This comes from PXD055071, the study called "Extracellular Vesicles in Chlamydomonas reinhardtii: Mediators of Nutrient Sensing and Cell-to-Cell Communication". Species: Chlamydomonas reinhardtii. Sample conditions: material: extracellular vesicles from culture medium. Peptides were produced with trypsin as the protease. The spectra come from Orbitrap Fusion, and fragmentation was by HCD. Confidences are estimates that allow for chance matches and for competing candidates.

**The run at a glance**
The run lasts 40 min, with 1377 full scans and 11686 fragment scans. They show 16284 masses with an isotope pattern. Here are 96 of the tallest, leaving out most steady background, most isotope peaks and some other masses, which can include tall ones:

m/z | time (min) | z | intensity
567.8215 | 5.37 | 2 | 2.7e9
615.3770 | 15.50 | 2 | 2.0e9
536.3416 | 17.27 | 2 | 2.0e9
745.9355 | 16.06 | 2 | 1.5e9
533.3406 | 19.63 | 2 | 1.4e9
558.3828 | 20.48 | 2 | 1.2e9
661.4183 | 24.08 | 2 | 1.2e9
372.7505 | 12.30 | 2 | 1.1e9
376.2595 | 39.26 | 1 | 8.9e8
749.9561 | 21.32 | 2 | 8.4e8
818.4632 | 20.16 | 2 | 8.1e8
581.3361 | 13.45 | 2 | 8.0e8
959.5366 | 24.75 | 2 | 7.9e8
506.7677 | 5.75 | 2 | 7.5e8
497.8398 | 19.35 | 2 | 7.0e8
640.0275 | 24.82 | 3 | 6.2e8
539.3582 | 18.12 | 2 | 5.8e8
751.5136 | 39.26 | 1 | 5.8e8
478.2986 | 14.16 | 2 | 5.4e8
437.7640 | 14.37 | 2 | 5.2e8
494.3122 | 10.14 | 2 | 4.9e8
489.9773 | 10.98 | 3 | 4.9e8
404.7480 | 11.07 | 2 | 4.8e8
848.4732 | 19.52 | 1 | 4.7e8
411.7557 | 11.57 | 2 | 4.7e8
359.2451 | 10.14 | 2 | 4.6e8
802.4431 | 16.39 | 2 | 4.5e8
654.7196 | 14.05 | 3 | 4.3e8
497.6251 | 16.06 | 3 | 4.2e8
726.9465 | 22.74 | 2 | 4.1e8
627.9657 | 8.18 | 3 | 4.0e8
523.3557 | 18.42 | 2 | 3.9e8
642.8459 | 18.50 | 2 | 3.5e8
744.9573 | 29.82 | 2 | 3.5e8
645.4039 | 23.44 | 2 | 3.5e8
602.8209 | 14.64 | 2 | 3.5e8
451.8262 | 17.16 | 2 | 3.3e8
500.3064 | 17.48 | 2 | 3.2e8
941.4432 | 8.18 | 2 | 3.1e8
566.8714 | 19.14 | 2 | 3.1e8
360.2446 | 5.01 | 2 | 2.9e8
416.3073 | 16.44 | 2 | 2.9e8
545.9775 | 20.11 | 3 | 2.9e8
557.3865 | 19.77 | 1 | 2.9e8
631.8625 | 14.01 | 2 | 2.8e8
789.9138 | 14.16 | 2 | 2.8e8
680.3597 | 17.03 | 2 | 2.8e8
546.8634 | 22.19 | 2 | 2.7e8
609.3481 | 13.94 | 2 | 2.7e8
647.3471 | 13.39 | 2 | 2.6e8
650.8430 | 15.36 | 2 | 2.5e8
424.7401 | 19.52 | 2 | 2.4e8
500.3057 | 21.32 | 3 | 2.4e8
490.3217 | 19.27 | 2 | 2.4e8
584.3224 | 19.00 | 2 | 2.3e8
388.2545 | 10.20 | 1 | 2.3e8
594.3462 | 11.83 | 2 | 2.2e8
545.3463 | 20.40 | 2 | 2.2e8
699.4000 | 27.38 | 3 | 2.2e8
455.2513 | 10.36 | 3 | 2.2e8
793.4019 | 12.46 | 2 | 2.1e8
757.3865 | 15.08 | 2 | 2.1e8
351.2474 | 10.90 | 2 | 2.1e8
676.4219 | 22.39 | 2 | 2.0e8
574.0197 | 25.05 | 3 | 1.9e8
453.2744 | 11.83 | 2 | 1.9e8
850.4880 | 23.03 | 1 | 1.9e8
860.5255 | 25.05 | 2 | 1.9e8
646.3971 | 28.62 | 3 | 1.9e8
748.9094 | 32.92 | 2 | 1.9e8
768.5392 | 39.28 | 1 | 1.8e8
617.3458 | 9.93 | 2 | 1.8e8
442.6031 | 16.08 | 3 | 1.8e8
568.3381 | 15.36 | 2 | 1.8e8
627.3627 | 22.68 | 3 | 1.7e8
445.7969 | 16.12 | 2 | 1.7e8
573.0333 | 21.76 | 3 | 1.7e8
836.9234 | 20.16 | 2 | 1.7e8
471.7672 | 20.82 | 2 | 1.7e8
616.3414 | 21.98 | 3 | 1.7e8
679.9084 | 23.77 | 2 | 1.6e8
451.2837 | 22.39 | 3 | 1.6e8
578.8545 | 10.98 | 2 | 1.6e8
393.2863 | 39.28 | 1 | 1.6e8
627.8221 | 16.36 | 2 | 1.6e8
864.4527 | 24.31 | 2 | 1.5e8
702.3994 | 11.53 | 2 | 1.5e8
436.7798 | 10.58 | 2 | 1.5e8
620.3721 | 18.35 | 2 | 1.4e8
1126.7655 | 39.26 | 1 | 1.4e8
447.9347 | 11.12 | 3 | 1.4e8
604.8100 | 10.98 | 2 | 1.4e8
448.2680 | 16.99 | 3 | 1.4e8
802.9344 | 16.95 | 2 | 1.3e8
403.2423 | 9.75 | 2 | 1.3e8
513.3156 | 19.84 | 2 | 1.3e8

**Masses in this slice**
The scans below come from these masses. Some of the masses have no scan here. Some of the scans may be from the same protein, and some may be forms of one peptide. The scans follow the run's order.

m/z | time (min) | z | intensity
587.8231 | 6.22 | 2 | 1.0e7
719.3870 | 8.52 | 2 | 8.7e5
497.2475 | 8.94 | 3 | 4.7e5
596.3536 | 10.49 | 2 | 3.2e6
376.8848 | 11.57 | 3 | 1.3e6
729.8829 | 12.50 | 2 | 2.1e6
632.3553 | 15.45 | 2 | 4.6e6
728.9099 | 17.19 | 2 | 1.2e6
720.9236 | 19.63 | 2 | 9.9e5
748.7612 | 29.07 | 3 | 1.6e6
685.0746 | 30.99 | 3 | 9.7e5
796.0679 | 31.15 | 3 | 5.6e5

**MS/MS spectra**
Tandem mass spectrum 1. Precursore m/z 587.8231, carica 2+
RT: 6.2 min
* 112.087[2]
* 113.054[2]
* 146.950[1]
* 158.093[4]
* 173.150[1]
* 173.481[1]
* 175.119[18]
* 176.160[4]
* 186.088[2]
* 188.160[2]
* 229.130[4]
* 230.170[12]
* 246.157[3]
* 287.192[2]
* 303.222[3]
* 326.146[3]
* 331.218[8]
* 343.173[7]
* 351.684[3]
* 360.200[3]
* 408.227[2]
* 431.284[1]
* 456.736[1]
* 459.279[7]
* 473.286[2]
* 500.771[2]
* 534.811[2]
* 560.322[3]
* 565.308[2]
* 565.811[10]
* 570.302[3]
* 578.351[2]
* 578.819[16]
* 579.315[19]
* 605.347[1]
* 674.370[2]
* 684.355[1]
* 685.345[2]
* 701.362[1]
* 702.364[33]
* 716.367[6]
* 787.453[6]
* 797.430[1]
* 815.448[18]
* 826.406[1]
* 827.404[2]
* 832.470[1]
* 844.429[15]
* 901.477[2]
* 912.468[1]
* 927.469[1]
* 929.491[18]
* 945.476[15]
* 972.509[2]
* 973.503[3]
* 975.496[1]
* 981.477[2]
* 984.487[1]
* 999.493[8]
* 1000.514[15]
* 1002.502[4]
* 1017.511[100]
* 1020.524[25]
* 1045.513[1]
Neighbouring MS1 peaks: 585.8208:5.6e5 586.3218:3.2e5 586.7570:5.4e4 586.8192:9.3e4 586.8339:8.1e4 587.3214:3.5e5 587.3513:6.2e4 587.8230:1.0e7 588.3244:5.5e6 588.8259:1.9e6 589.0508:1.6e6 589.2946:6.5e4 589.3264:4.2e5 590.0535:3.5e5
Peak assignments:
112.087  immonium R-NH3
158.093  y1-NH3+
175.119  y1+
186.088  int NA
229.130  y2-NH3+
230.170  whole tag
246.157  y2+
303.222  a1+
331.218  b1+
343.173  y3-NH3+
360.200  y3+
431.284  a2+
459.279  b2+
473.286  y4+
560.322  a3+
578.819  parent-H2O++
579.315  parent-NH3++
674.370  a4+
684.355  b4-H2O+
702.364  b4+
716.367  y6+
787.453  a5+
797.430  b5-H2O+
815.448  b5+
827.404  y7-NH3+
844.429  y7+
912.468  b6-NH3+
929.491  b6+
Top candidate: (tmt)-TQENINAR
Confidence in the match: almost certain
Source protein: Ribosomal protein eL8/eL30/eS12/Gadd45 domain-containing protein (CHLRE_10g420750v5, A8ICT1)

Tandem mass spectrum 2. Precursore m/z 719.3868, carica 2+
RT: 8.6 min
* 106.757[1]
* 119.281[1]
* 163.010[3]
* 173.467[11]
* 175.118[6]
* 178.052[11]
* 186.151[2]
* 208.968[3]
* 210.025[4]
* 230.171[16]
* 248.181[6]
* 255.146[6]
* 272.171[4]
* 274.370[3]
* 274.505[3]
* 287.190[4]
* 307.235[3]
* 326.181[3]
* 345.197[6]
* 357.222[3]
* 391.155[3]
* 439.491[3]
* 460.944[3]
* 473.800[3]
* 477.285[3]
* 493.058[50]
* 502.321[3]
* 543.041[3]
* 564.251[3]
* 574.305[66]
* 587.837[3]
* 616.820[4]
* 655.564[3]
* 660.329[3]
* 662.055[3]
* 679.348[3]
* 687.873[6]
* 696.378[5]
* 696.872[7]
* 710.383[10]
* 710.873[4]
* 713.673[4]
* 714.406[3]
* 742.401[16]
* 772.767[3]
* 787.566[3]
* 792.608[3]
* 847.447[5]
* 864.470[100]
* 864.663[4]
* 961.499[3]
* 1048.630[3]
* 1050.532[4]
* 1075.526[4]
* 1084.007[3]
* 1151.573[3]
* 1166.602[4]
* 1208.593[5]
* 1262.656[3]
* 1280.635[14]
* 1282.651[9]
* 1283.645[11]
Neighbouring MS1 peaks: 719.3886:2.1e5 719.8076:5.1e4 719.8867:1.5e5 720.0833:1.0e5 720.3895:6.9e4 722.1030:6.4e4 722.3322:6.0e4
Peak assignments:
175.118  y1+
230.171  whole tag
255.146  y2-NH3+
272.171  y2+
287.190  b1+
326.181  y3-NH3+
574.305  b4+
679.348  y7-NH3+
696.378  y7+
710.383  parent-H2O++
710.873  parent-NH3++
742.401  b6+
847.447  y9-NH3+
864.470  y9+
961.499  y10-H2O+
1050.532  y11+
1151.573  y12+
1166.602  b11+
Top candidate: (tmt)-GTADPAPAANAPR
Confidence in the match: almost certain
Source protein: 1-phosphatidylinositol 4-kinase (CHLRE_05g245550v5, A0A2K3DS70)

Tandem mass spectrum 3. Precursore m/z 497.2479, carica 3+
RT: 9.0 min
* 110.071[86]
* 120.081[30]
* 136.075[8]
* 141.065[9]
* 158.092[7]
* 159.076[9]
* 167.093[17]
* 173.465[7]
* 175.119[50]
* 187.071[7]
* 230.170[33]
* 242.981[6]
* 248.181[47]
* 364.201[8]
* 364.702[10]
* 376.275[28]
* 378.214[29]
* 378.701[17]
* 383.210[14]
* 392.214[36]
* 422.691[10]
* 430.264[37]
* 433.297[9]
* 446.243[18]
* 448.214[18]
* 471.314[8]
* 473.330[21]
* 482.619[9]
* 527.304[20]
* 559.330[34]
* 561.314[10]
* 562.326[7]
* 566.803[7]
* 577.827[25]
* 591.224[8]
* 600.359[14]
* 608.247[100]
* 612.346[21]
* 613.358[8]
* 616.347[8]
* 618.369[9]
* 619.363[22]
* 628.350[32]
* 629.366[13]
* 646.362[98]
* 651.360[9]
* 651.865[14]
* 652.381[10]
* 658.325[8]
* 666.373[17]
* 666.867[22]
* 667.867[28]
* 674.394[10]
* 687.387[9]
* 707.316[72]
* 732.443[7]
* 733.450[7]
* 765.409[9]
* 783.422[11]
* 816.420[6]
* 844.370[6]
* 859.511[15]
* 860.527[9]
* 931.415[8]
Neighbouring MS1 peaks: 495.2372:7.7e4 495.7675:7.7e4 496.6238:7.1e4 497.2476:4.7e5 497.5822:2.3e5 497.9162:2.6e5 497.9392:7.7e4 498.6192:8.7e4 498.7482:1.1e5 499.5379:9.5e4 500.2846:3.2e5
Peak assignments:
110.071  immonium H
141.065  int SA-H2O
158.092  y1-NH3+
159.076  int SA
175.119  y1+
187.071  int AD
230.170  whole tag
383.210  b5-H2O++
392.214  b5++
422.691  y7++
446.243  b2+
448.214  y4+
559.330  b3+
591.224  y5-NH3+
608.247  y5+
618.369  a4+
628.350  b4-H2O+
646.362  b4+
707.316  y6+
765.409  b5-H2O+
783.422  b5+
844.370  y7+
931.415  y8+
Top candidate: (tmt)-DTLSHVC(cam)SADR
Confidence in the match: about even
Also possible: (tmt)-DTISHVC(cam)SADR, about even
These differ only by I and L, which have the same mass.
Source protein: Pherophorin domain-containing protein (CHLRE_01g049826v5, A0A2K3E7Y9)

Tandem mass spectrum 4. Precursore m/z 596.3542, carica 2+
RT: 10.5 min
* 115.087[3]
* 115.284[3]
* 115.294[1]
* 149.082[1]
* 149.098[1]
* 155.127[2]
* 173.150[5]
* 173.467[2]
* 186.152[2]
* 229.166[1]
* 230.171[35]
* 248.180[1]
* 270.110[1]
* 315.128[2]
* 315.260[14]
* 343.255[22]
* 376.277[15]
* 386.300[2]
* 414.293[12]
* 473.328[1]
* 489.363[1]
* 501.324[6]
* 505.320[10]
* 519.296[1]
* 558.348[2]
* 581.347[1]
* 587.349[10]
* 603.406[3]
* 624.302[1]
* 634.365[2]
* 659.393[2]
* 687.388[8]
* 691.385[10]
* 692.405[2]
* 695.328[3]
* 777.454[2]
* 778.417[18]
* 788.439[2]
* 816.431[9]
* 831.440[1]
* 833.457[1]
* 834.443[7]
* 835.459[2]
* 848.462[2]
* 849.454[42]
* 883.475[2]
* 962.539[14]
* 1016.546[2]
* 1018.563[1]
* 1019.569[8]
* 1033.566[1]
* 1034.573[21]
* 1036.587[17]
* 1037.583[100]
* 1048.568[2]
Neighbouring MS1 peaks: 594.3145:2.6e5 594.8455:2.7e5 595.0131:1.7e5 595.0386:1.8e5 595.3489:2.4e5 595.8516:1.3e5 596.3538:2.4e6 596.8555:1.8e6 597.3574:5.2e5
Peak assignments:
230.171  whole tag
315.260  a1+
343.255  b1+
376.277  y1+
386.300  a2+
414.293  b2+
473.328  a3+
501.324  b3+
505.320  y2+
558.348  b4+
587.349  parent-H2O++
634.365  y3+
659.393  a5+
687.388  b5+
691.385  y4+
778.417  y5+
788.439  a6+
816.431  b6+
831.440  y6-H2O+
849.454  y6+
Top candidate: (tmt)-IASGEEK(tmt)
Confidence in the match: almost certain
Source protein: Acetyl-coenzyme A synthetase (CHLRE_07g353450v5, A8JFR9)

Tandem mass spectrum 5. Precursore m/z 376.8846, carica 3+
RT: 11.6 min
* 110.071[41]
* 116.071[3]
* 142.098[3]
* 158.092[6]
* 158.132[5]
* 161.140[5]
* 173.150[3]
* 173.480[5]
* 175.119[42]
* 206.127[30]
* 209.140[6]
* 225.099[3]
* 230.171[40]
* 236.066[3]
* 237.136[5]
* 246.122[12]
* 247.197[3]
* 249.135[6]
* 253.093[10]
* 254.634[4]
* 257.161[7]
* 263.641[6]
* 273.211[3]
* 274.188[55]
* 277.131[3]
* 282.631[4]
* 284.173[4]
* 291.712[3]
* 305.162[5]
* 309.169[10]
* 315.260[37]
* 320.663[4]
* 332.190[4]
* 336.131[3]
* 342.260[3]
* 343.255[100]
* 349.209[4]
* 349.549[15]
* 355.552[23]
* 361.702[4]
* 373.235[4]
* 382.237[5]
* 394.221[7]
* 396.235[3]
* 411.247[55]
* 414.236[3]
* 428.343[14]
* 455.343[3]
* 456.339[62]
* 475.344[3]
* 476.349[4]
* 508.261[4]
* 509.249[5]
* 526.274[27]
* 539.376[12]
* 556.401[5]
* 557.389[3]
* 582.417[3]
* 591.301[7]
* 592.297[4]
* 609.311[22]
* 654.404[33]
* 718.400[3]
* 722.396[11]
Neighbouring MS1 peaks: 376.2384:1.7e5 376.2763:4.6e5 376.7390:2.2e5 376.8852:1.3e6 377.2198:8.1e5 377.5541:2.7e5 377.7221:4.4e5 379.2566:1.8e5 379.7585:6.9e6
Peak assignments:
110.071  immonium H
158.092  y1-NH3+
175.119  y1+
206.127  y3++
209.140  int HV-CO
225.099  int DH-CO
230.171  whole tag
237.136  int HV
253.093  int DH
254.634  y4-H2O++
257.161  y2-NH3+
263.641  y4++
274.188  y2+
315.260  a1+
343.255  b1+
355.552  parent-CH4SO+++
394.221  y3-NH3+
411.247  y3+
428.343  a2+
456.339  b2+
508.261  y4-H2O+
509.249  y4-NH3+
526.274  y4+
539.376  b3-CH4SO+
609.311  y5-CH4SO+
654.404  b4-CH4SO+
718.400  b4+
722.396  y6-CH4SO+
Top candidate: (tmt)-LLM(ox)DHVR
Confidence in the match: almost certain
Source protein: Acetyl-coenzyme A synthetase (CHLRE_07g353450v5, A8JFR9)

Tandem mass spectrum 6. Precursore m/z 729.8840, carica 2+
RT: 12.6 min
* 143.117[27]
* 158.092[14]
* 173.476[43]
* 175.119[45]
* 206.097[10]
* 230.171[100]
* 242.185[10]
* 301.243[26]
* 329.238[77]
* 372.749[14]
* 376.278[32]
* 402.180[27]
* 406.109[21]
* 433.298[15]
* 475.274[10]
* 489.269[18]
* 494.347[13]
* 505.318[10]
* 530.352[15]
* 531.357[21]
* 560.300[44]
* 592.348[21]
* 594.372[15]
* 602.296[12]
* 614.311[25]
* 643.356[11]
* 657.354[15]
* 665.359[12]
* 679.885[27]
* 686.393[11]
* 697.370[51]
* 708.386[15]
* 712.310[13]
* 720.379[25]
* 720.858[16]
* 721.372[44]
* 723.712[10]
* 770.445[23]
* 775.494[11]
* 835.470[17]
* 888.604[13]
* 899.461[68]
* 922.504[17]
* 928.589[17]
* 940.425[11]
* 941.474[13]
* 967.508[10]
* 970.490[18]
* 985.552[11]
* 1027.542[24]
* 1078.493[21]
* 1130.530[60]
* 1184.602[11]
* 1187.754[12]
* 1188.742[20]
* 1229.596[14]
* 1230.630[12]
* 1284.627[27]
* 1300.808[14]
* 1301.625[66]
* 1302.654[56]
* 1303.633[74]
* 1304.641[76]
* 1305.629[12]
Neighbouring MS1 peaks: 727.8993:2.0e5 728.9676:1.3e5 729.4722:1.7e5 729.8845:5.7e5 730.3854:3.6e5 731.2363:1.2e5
Peak assignments:
158.092  y1-NH3+
175.119  y1+
230.171  whole tag
301.243  a1+
329.238  b1+
489.269  b2+
560.300  b3+
657.354  b4+
721.372  parent-NH3++
770.445  b5+
899.461  y7+
970.490  y8+
1027.542  b7+
1130.530  y9+
1284.627  b9+
Top candidate: (tmt)-VC(cam)APIEQQER
Confidence in the match: almost certain
Source protein: FAD-binding PCMH-type domain-containing protein (CHLRE_03g177600v5, A0A2K3DXI0)

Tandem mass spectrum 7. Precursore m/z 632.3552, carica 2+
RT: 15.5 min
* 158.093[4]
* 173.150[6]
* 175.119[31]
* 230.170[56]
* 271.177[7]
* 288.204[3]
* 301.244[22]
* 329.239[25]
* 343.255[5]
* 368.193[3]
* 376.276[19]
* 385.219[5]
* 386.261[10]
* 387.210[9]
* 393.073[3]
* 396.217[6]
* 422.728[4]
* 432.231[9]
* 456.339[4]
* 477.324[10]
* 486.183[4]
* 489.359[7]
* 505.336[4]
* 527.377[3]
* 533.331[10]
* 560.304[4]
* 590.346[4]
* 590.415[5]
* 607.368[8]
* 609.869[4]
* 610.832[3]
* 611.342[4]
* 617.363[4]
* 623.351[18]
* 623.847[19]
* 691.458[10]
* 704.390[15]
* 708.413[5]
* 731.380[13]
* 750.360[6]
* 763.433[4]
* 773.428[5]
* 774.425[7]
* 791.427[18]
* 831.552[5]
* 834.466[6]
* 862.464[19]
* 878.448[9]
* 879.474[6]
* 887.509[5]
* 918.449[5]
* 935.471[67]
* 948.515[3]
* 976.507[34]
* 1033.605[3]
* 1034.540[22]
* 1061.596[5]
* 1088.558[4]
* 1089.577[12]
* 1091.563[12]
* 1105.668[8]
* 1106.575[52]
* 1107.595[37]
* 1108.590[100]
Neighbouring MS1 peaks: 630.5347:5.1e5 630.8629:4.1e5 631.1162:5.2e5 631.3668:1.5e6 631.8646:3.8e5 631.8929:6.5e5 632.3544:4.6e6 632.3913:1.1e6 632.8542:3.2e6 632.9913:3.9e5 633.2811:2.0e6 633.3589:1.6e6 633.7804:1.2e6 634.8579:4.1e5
Peak assignments: no ion series assigned
Top candidate: unknown

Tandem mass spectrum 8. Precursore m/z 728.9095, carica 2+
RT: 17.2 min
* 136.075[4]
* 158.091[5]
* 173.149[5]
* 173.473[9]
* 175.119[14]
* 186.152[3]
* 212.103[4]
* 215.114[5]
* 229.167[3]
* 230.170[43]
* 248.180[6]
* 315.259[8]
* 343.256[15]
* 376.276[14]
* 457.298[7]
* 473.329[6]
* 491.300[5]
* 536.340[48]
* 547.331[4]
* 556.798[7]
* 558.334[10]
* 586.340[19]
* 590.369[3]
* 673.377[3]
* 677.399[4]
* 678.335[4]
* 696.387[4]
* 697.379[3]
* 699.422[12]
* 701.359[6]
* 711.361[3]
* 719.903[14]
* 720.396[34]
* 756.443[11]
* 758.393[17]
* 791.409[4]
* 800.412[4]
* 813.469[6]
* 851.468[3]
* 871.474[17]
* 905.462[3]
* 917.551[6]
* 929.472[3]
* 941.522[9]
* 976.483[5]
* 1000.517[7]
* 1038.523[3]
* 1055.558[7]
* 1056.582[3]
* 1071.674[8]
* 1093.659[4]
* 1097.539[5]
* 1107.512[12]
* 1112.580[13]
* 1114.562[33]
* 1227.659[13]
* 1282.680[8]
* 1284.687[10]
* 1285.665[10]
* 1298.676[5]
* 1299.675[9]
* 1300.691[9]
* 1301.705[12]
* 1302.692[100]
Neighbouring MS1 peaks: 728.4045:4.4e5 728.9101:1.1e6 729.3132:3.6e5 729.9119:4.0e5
Peak assignments:
158.091  y1-NH3+
175.119  y1+
215.114  y2-NH3+
230.170  whole tag
315.259  a1+
343.256  b1+
457.298  b2+
558.334  a3+
586.340  b3+
699.422  b4+
701.359  y7+
719.903  parent-H2O++
720.396  parent-NH3++
756.443  b5+
758.393  y8+
813.469  b6+
871.474  y9+
941.522  b7+
1000.517  y10+
1038.523  b8-NH3+
1055.558  b8+
1097.539  y11-NH3+
1112.580  b9+
1114.562  y11+
1282.680  b11+
Top candidate: (tmt)-LNELGGQNGIGR
Confidence in the match: almost certain
Source protein: argininosuccinate synthase (CHLRE_09g416050v5, A8J506)

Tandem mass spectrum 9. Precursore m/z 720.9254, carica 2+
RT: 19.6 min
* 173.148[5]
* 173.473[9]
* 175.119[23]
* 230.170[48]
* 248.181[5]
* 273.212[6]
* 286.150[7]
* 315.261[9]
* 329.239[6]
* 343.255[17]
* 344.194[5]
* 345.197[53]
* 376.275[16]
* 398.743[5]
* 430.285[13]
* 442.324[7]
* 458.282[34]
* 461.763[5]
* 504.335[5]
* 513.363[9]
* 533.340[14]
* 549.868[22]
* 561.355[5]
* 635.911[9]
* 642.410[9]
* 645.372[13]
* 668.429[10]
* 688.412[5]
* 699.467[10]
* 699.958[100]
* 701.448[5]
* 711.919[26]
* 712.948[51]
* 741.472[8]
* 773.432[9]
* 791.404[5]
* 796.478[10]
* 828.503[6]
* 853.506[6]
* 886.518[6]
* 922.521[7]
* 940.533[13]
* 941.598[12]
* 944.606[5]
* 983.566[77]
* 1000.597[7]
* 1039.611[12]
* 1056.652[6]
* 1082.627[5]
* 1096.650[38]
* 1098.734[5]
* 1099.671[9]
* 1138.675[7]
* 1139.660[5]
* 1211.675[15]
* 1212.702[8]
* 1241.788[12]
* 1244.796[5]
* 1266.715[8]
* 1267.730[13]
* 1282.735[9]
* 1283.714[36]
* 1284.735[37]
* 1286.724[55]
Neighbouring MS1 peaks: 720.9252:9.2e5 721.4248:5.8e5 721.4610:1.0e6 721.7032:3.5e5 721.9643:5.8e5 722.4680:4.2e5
Peak assignments:
175.119  y1+
230.170  whole tag
286.150  y2-NH3+
345.197  b1+
430.285  a2+
458.282  b2+
645.372  y6+
668.429  b4+
711.919  parent-H2O++
773.432  y7+
796.478  b5+
853.506  b6+
886.518  y8+
922.521  b7-H2O+
940.533  b7+
983.566  y9+
1039.611  b8+
1096.650  y10+
1138.675  b9+
1266.715  b10+
Top candidate: (tmt)-DLPLQGSVVQR
Confidence in the match: almost certain
Source protein: Uncharacterized protein (CHLRE_08g382800v5, A0A2K3DI58)

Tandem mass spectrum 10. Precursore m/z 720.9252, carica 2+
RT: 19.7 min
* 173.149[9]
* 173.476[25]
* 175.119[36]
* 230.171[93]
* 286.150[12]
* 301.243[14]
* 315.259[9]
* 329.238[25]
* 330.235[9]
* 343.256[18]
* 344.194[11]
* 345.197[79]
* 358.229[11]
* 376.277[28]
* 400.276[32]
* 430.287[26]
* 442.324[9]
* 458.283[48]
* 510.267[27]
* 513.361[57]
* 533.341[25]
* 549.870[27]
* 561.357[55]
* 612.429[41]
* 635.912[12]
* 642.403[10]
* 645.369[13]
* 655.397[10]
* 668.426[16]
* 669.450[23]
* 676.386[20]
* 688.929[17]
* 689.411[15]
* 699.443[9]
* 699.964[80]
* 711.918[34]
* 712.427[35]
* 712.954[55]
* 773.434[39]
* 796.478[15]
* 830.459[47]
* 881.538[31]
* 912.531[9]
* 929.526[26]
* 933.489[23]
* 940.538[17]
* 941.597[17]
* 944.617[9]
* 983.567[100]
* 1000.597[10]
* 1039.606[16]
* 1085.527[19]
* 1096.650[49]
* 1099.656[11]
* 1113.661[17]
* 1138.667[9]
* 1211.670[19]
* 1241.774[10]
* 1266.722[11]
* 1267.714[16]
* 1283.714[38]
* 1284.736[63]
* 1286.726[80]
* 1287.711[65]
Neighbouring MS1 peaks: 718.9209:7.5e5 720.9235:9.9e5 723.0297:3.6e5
The same precursor as scan 9 and at about the same time. Recurring here: scan 9's b8+, b9+, b10+, y1+, y6+, y7+, y9+ and y10+.
Peak assignments:
175.119  y1+
230.171  whole tag
286.150  y2-NH3+
345.197  b1+
430.287  a2+
458.283  b2+
645.369  y6+
668.426  b4+
711.918  parent-H2O++
773.434  y7+
796.478  b5+
912.531  a7+
940.538  b7+
983.567  y9+
1039.606  b8+
1096.650  y10+
1138.667  b9+
1266.722  b10+
Top candidate: (tmt)-DLPLQGSVVQR
Confidence in the match: almost certain
Source protein: Uncharacterized protein (CHLRE_08g382800v5, A0A2K3DI58)

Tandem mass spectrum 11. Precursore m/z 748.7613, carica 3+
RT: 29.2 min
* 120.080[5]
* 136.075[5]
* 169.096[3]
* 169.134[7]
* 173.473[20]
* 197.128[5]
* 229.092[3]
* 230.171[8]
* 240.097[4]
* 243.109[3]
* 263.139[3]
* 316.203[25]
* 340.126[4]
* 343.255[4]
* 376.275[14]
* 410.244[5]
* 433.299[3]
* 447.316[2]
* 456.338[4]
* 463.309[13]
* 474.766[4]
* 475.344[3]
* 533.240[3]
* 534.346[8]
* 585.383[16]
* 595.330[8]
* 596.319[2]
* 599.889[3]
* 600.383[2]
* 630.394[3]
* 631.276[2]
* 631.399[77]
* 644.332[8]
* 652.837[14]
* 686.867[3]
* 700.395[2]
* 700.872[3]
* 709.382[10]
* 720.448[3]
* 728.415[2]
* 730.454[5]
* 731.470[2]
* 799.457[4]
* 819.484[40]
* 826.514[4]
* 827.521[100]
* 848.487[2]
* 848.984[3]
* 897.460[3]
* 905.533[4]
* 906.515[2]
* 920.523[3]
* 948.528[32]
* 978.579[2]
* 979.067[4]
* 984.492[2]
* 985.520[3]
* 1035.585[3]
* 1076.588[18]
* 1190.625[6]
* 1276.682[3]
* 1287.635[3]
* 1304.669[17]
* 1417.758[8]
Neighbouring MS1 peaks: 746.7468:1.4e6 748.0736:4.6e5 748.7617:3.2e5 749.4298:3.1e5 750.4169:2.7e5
Peak assignments:
136.075  immonium Y
169.096  int PA
169.134  int PV-CO
197.128  int PV
229.092  int NN
230.171  whole tag
243.109  int QN
316.203  y4++
343.255  b1+
376.275  y1+
456.338  b2+
463.309  y2+
534.346  y3+
585.383  b3+
631.399  y4+
819.484  b5+
827.521  y6+
948.528  b6+
1076.588  b7+
1190.625  b8+
1276.682  a9+
1287.635  b9-NH3+
1304.669  b9+
1417.758  b10+
Top candidate: (tmt)-LIEYAEQNNIPVPASK(tmt)
Confidence in the match: almost certain
Source protein: argininosuccinate synthase (CHLRE_09g416050v5, A8J506)

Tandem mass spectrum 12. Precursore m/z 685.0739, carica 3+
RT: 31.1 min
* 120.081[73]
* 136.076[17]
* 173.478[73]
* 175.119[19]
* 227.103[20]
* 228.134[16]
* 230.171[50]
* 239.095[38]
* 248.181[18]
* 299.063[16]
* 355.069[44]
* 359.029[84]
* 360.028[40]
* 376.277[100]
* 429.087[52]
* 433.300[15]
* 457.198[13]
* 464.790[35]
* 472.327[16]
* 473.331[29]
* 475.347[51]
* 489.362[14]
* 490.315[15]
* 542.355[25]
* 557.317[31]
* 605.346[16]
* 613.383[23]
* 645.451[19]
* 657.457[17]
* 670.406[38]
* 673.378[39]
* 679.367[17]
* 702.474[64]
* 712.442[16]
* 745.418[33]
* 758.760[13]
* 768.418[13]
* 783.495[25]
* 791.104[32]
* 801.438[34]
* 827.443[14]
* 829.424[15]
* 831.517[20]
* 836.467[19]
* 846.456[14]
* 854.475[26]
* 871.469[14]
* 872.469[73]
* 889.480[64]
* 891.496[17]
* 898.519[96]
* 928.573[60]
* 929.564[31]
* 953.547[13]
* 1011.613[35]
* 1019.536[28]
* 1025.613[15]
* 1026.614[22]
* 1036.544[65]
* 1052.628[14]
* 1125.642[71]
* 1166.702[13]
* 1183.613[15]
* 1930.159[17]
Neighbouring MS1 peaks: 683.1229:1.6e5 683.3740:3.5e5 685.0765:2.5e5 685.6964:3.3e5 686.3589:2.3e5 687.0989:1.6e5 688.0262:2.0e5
Peak assignments:
228.134  int GGL
230.171  whole tag
376.277  y1+
464.790  y7++
475.347  y2+
542.355  b3+
613.383  b4+
645.451  y4+
670.406  b5+
702.474  y5+
783.495  b6+
831.517  y6+
898.519  b7+
928.573  y7+
1011.613  b8+
1125.642  b9+
Top candidate: (tmt)-LQAAGLDLNPEGGLVK(tmt)
Confidence in the match: almost certain
Source protein: 2-oxoadipate dioxygenase/decarboxylase (CHLRE_07g342800v5, A0A2K3DKL5)

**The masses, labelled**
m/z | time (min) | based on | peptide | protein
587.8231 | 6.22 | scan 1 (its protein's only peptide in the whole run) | (tmt)-TQENINAR | Ribosomal protein eL8/eL30/eS12/Gadd45 domain-containing protein (A8ICT1) (rests on one peptide)
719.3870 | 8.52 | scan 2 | (tmt)-GTADPAPAANAPR | 1-phosphatidylinositol 4-kinase (A0A2K3DS70)
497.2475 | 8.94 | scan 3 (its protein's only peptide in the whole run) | (tmt)-DTLSHVC(cam)SADR (I or L uncertain) | Pherophorin domain-containing protein (A0A2K3E7Y9) (rests on one peptide)
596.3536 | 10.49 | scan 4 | (tmt)-IASGEEK(tmt) | Acetyl-coenzyme A synthetase (A8JFR9)
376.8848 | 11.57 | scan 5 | (tmt)-LLM(ox)DHVR | Acetyl-coenzyme A synthetase (A8JFR9)
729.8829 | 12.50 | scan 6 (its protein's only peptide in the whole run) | (tmt)-VC(cam)APIEQQER | FAD-binding PCMH-type domain-containing protein (A0A2K3DXI0) (rests on one peptide)
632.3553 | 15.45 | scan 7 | no label | -
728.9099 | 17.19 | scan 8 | (tmt)-LNELGGQNGIGR | argininosuccinate synthase (A8J506)
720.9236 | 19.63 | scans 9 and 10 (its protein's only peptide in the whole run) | (tmt)-DLPLQGSVVQR | Uncharacterized protein (A0A2K3DI58) (rests on one peptide)
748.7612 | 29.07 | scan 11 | (tmt)-LIEYAEQNNIPVPASK(tmt) | argininosuccinate synthase (A8J506)
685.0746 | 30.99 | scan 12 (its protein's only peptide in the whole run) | (tmt)-LQAAGLDLNPEGGLVK(tmt) | 2-oxoadipate dioxygenase/decarboxylase (A0A2K3DKL5) (rests on one peptide)
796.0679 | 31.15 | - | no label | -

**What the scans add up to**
- Scans 4 and 5: 2 peptides of Acetyl-coenzyme A synthetase (CHLRE_07g353450v5, A8JFR9). These scans cover residues 598-604 and 638-644 of its 667 residues.
- Scans 8 and 11: 2 peptides of argininosuccinate synthase (CHLRE_09g416050v5, A8J506). These scans cover residues 193-208 and 284-295 of its 441 residues.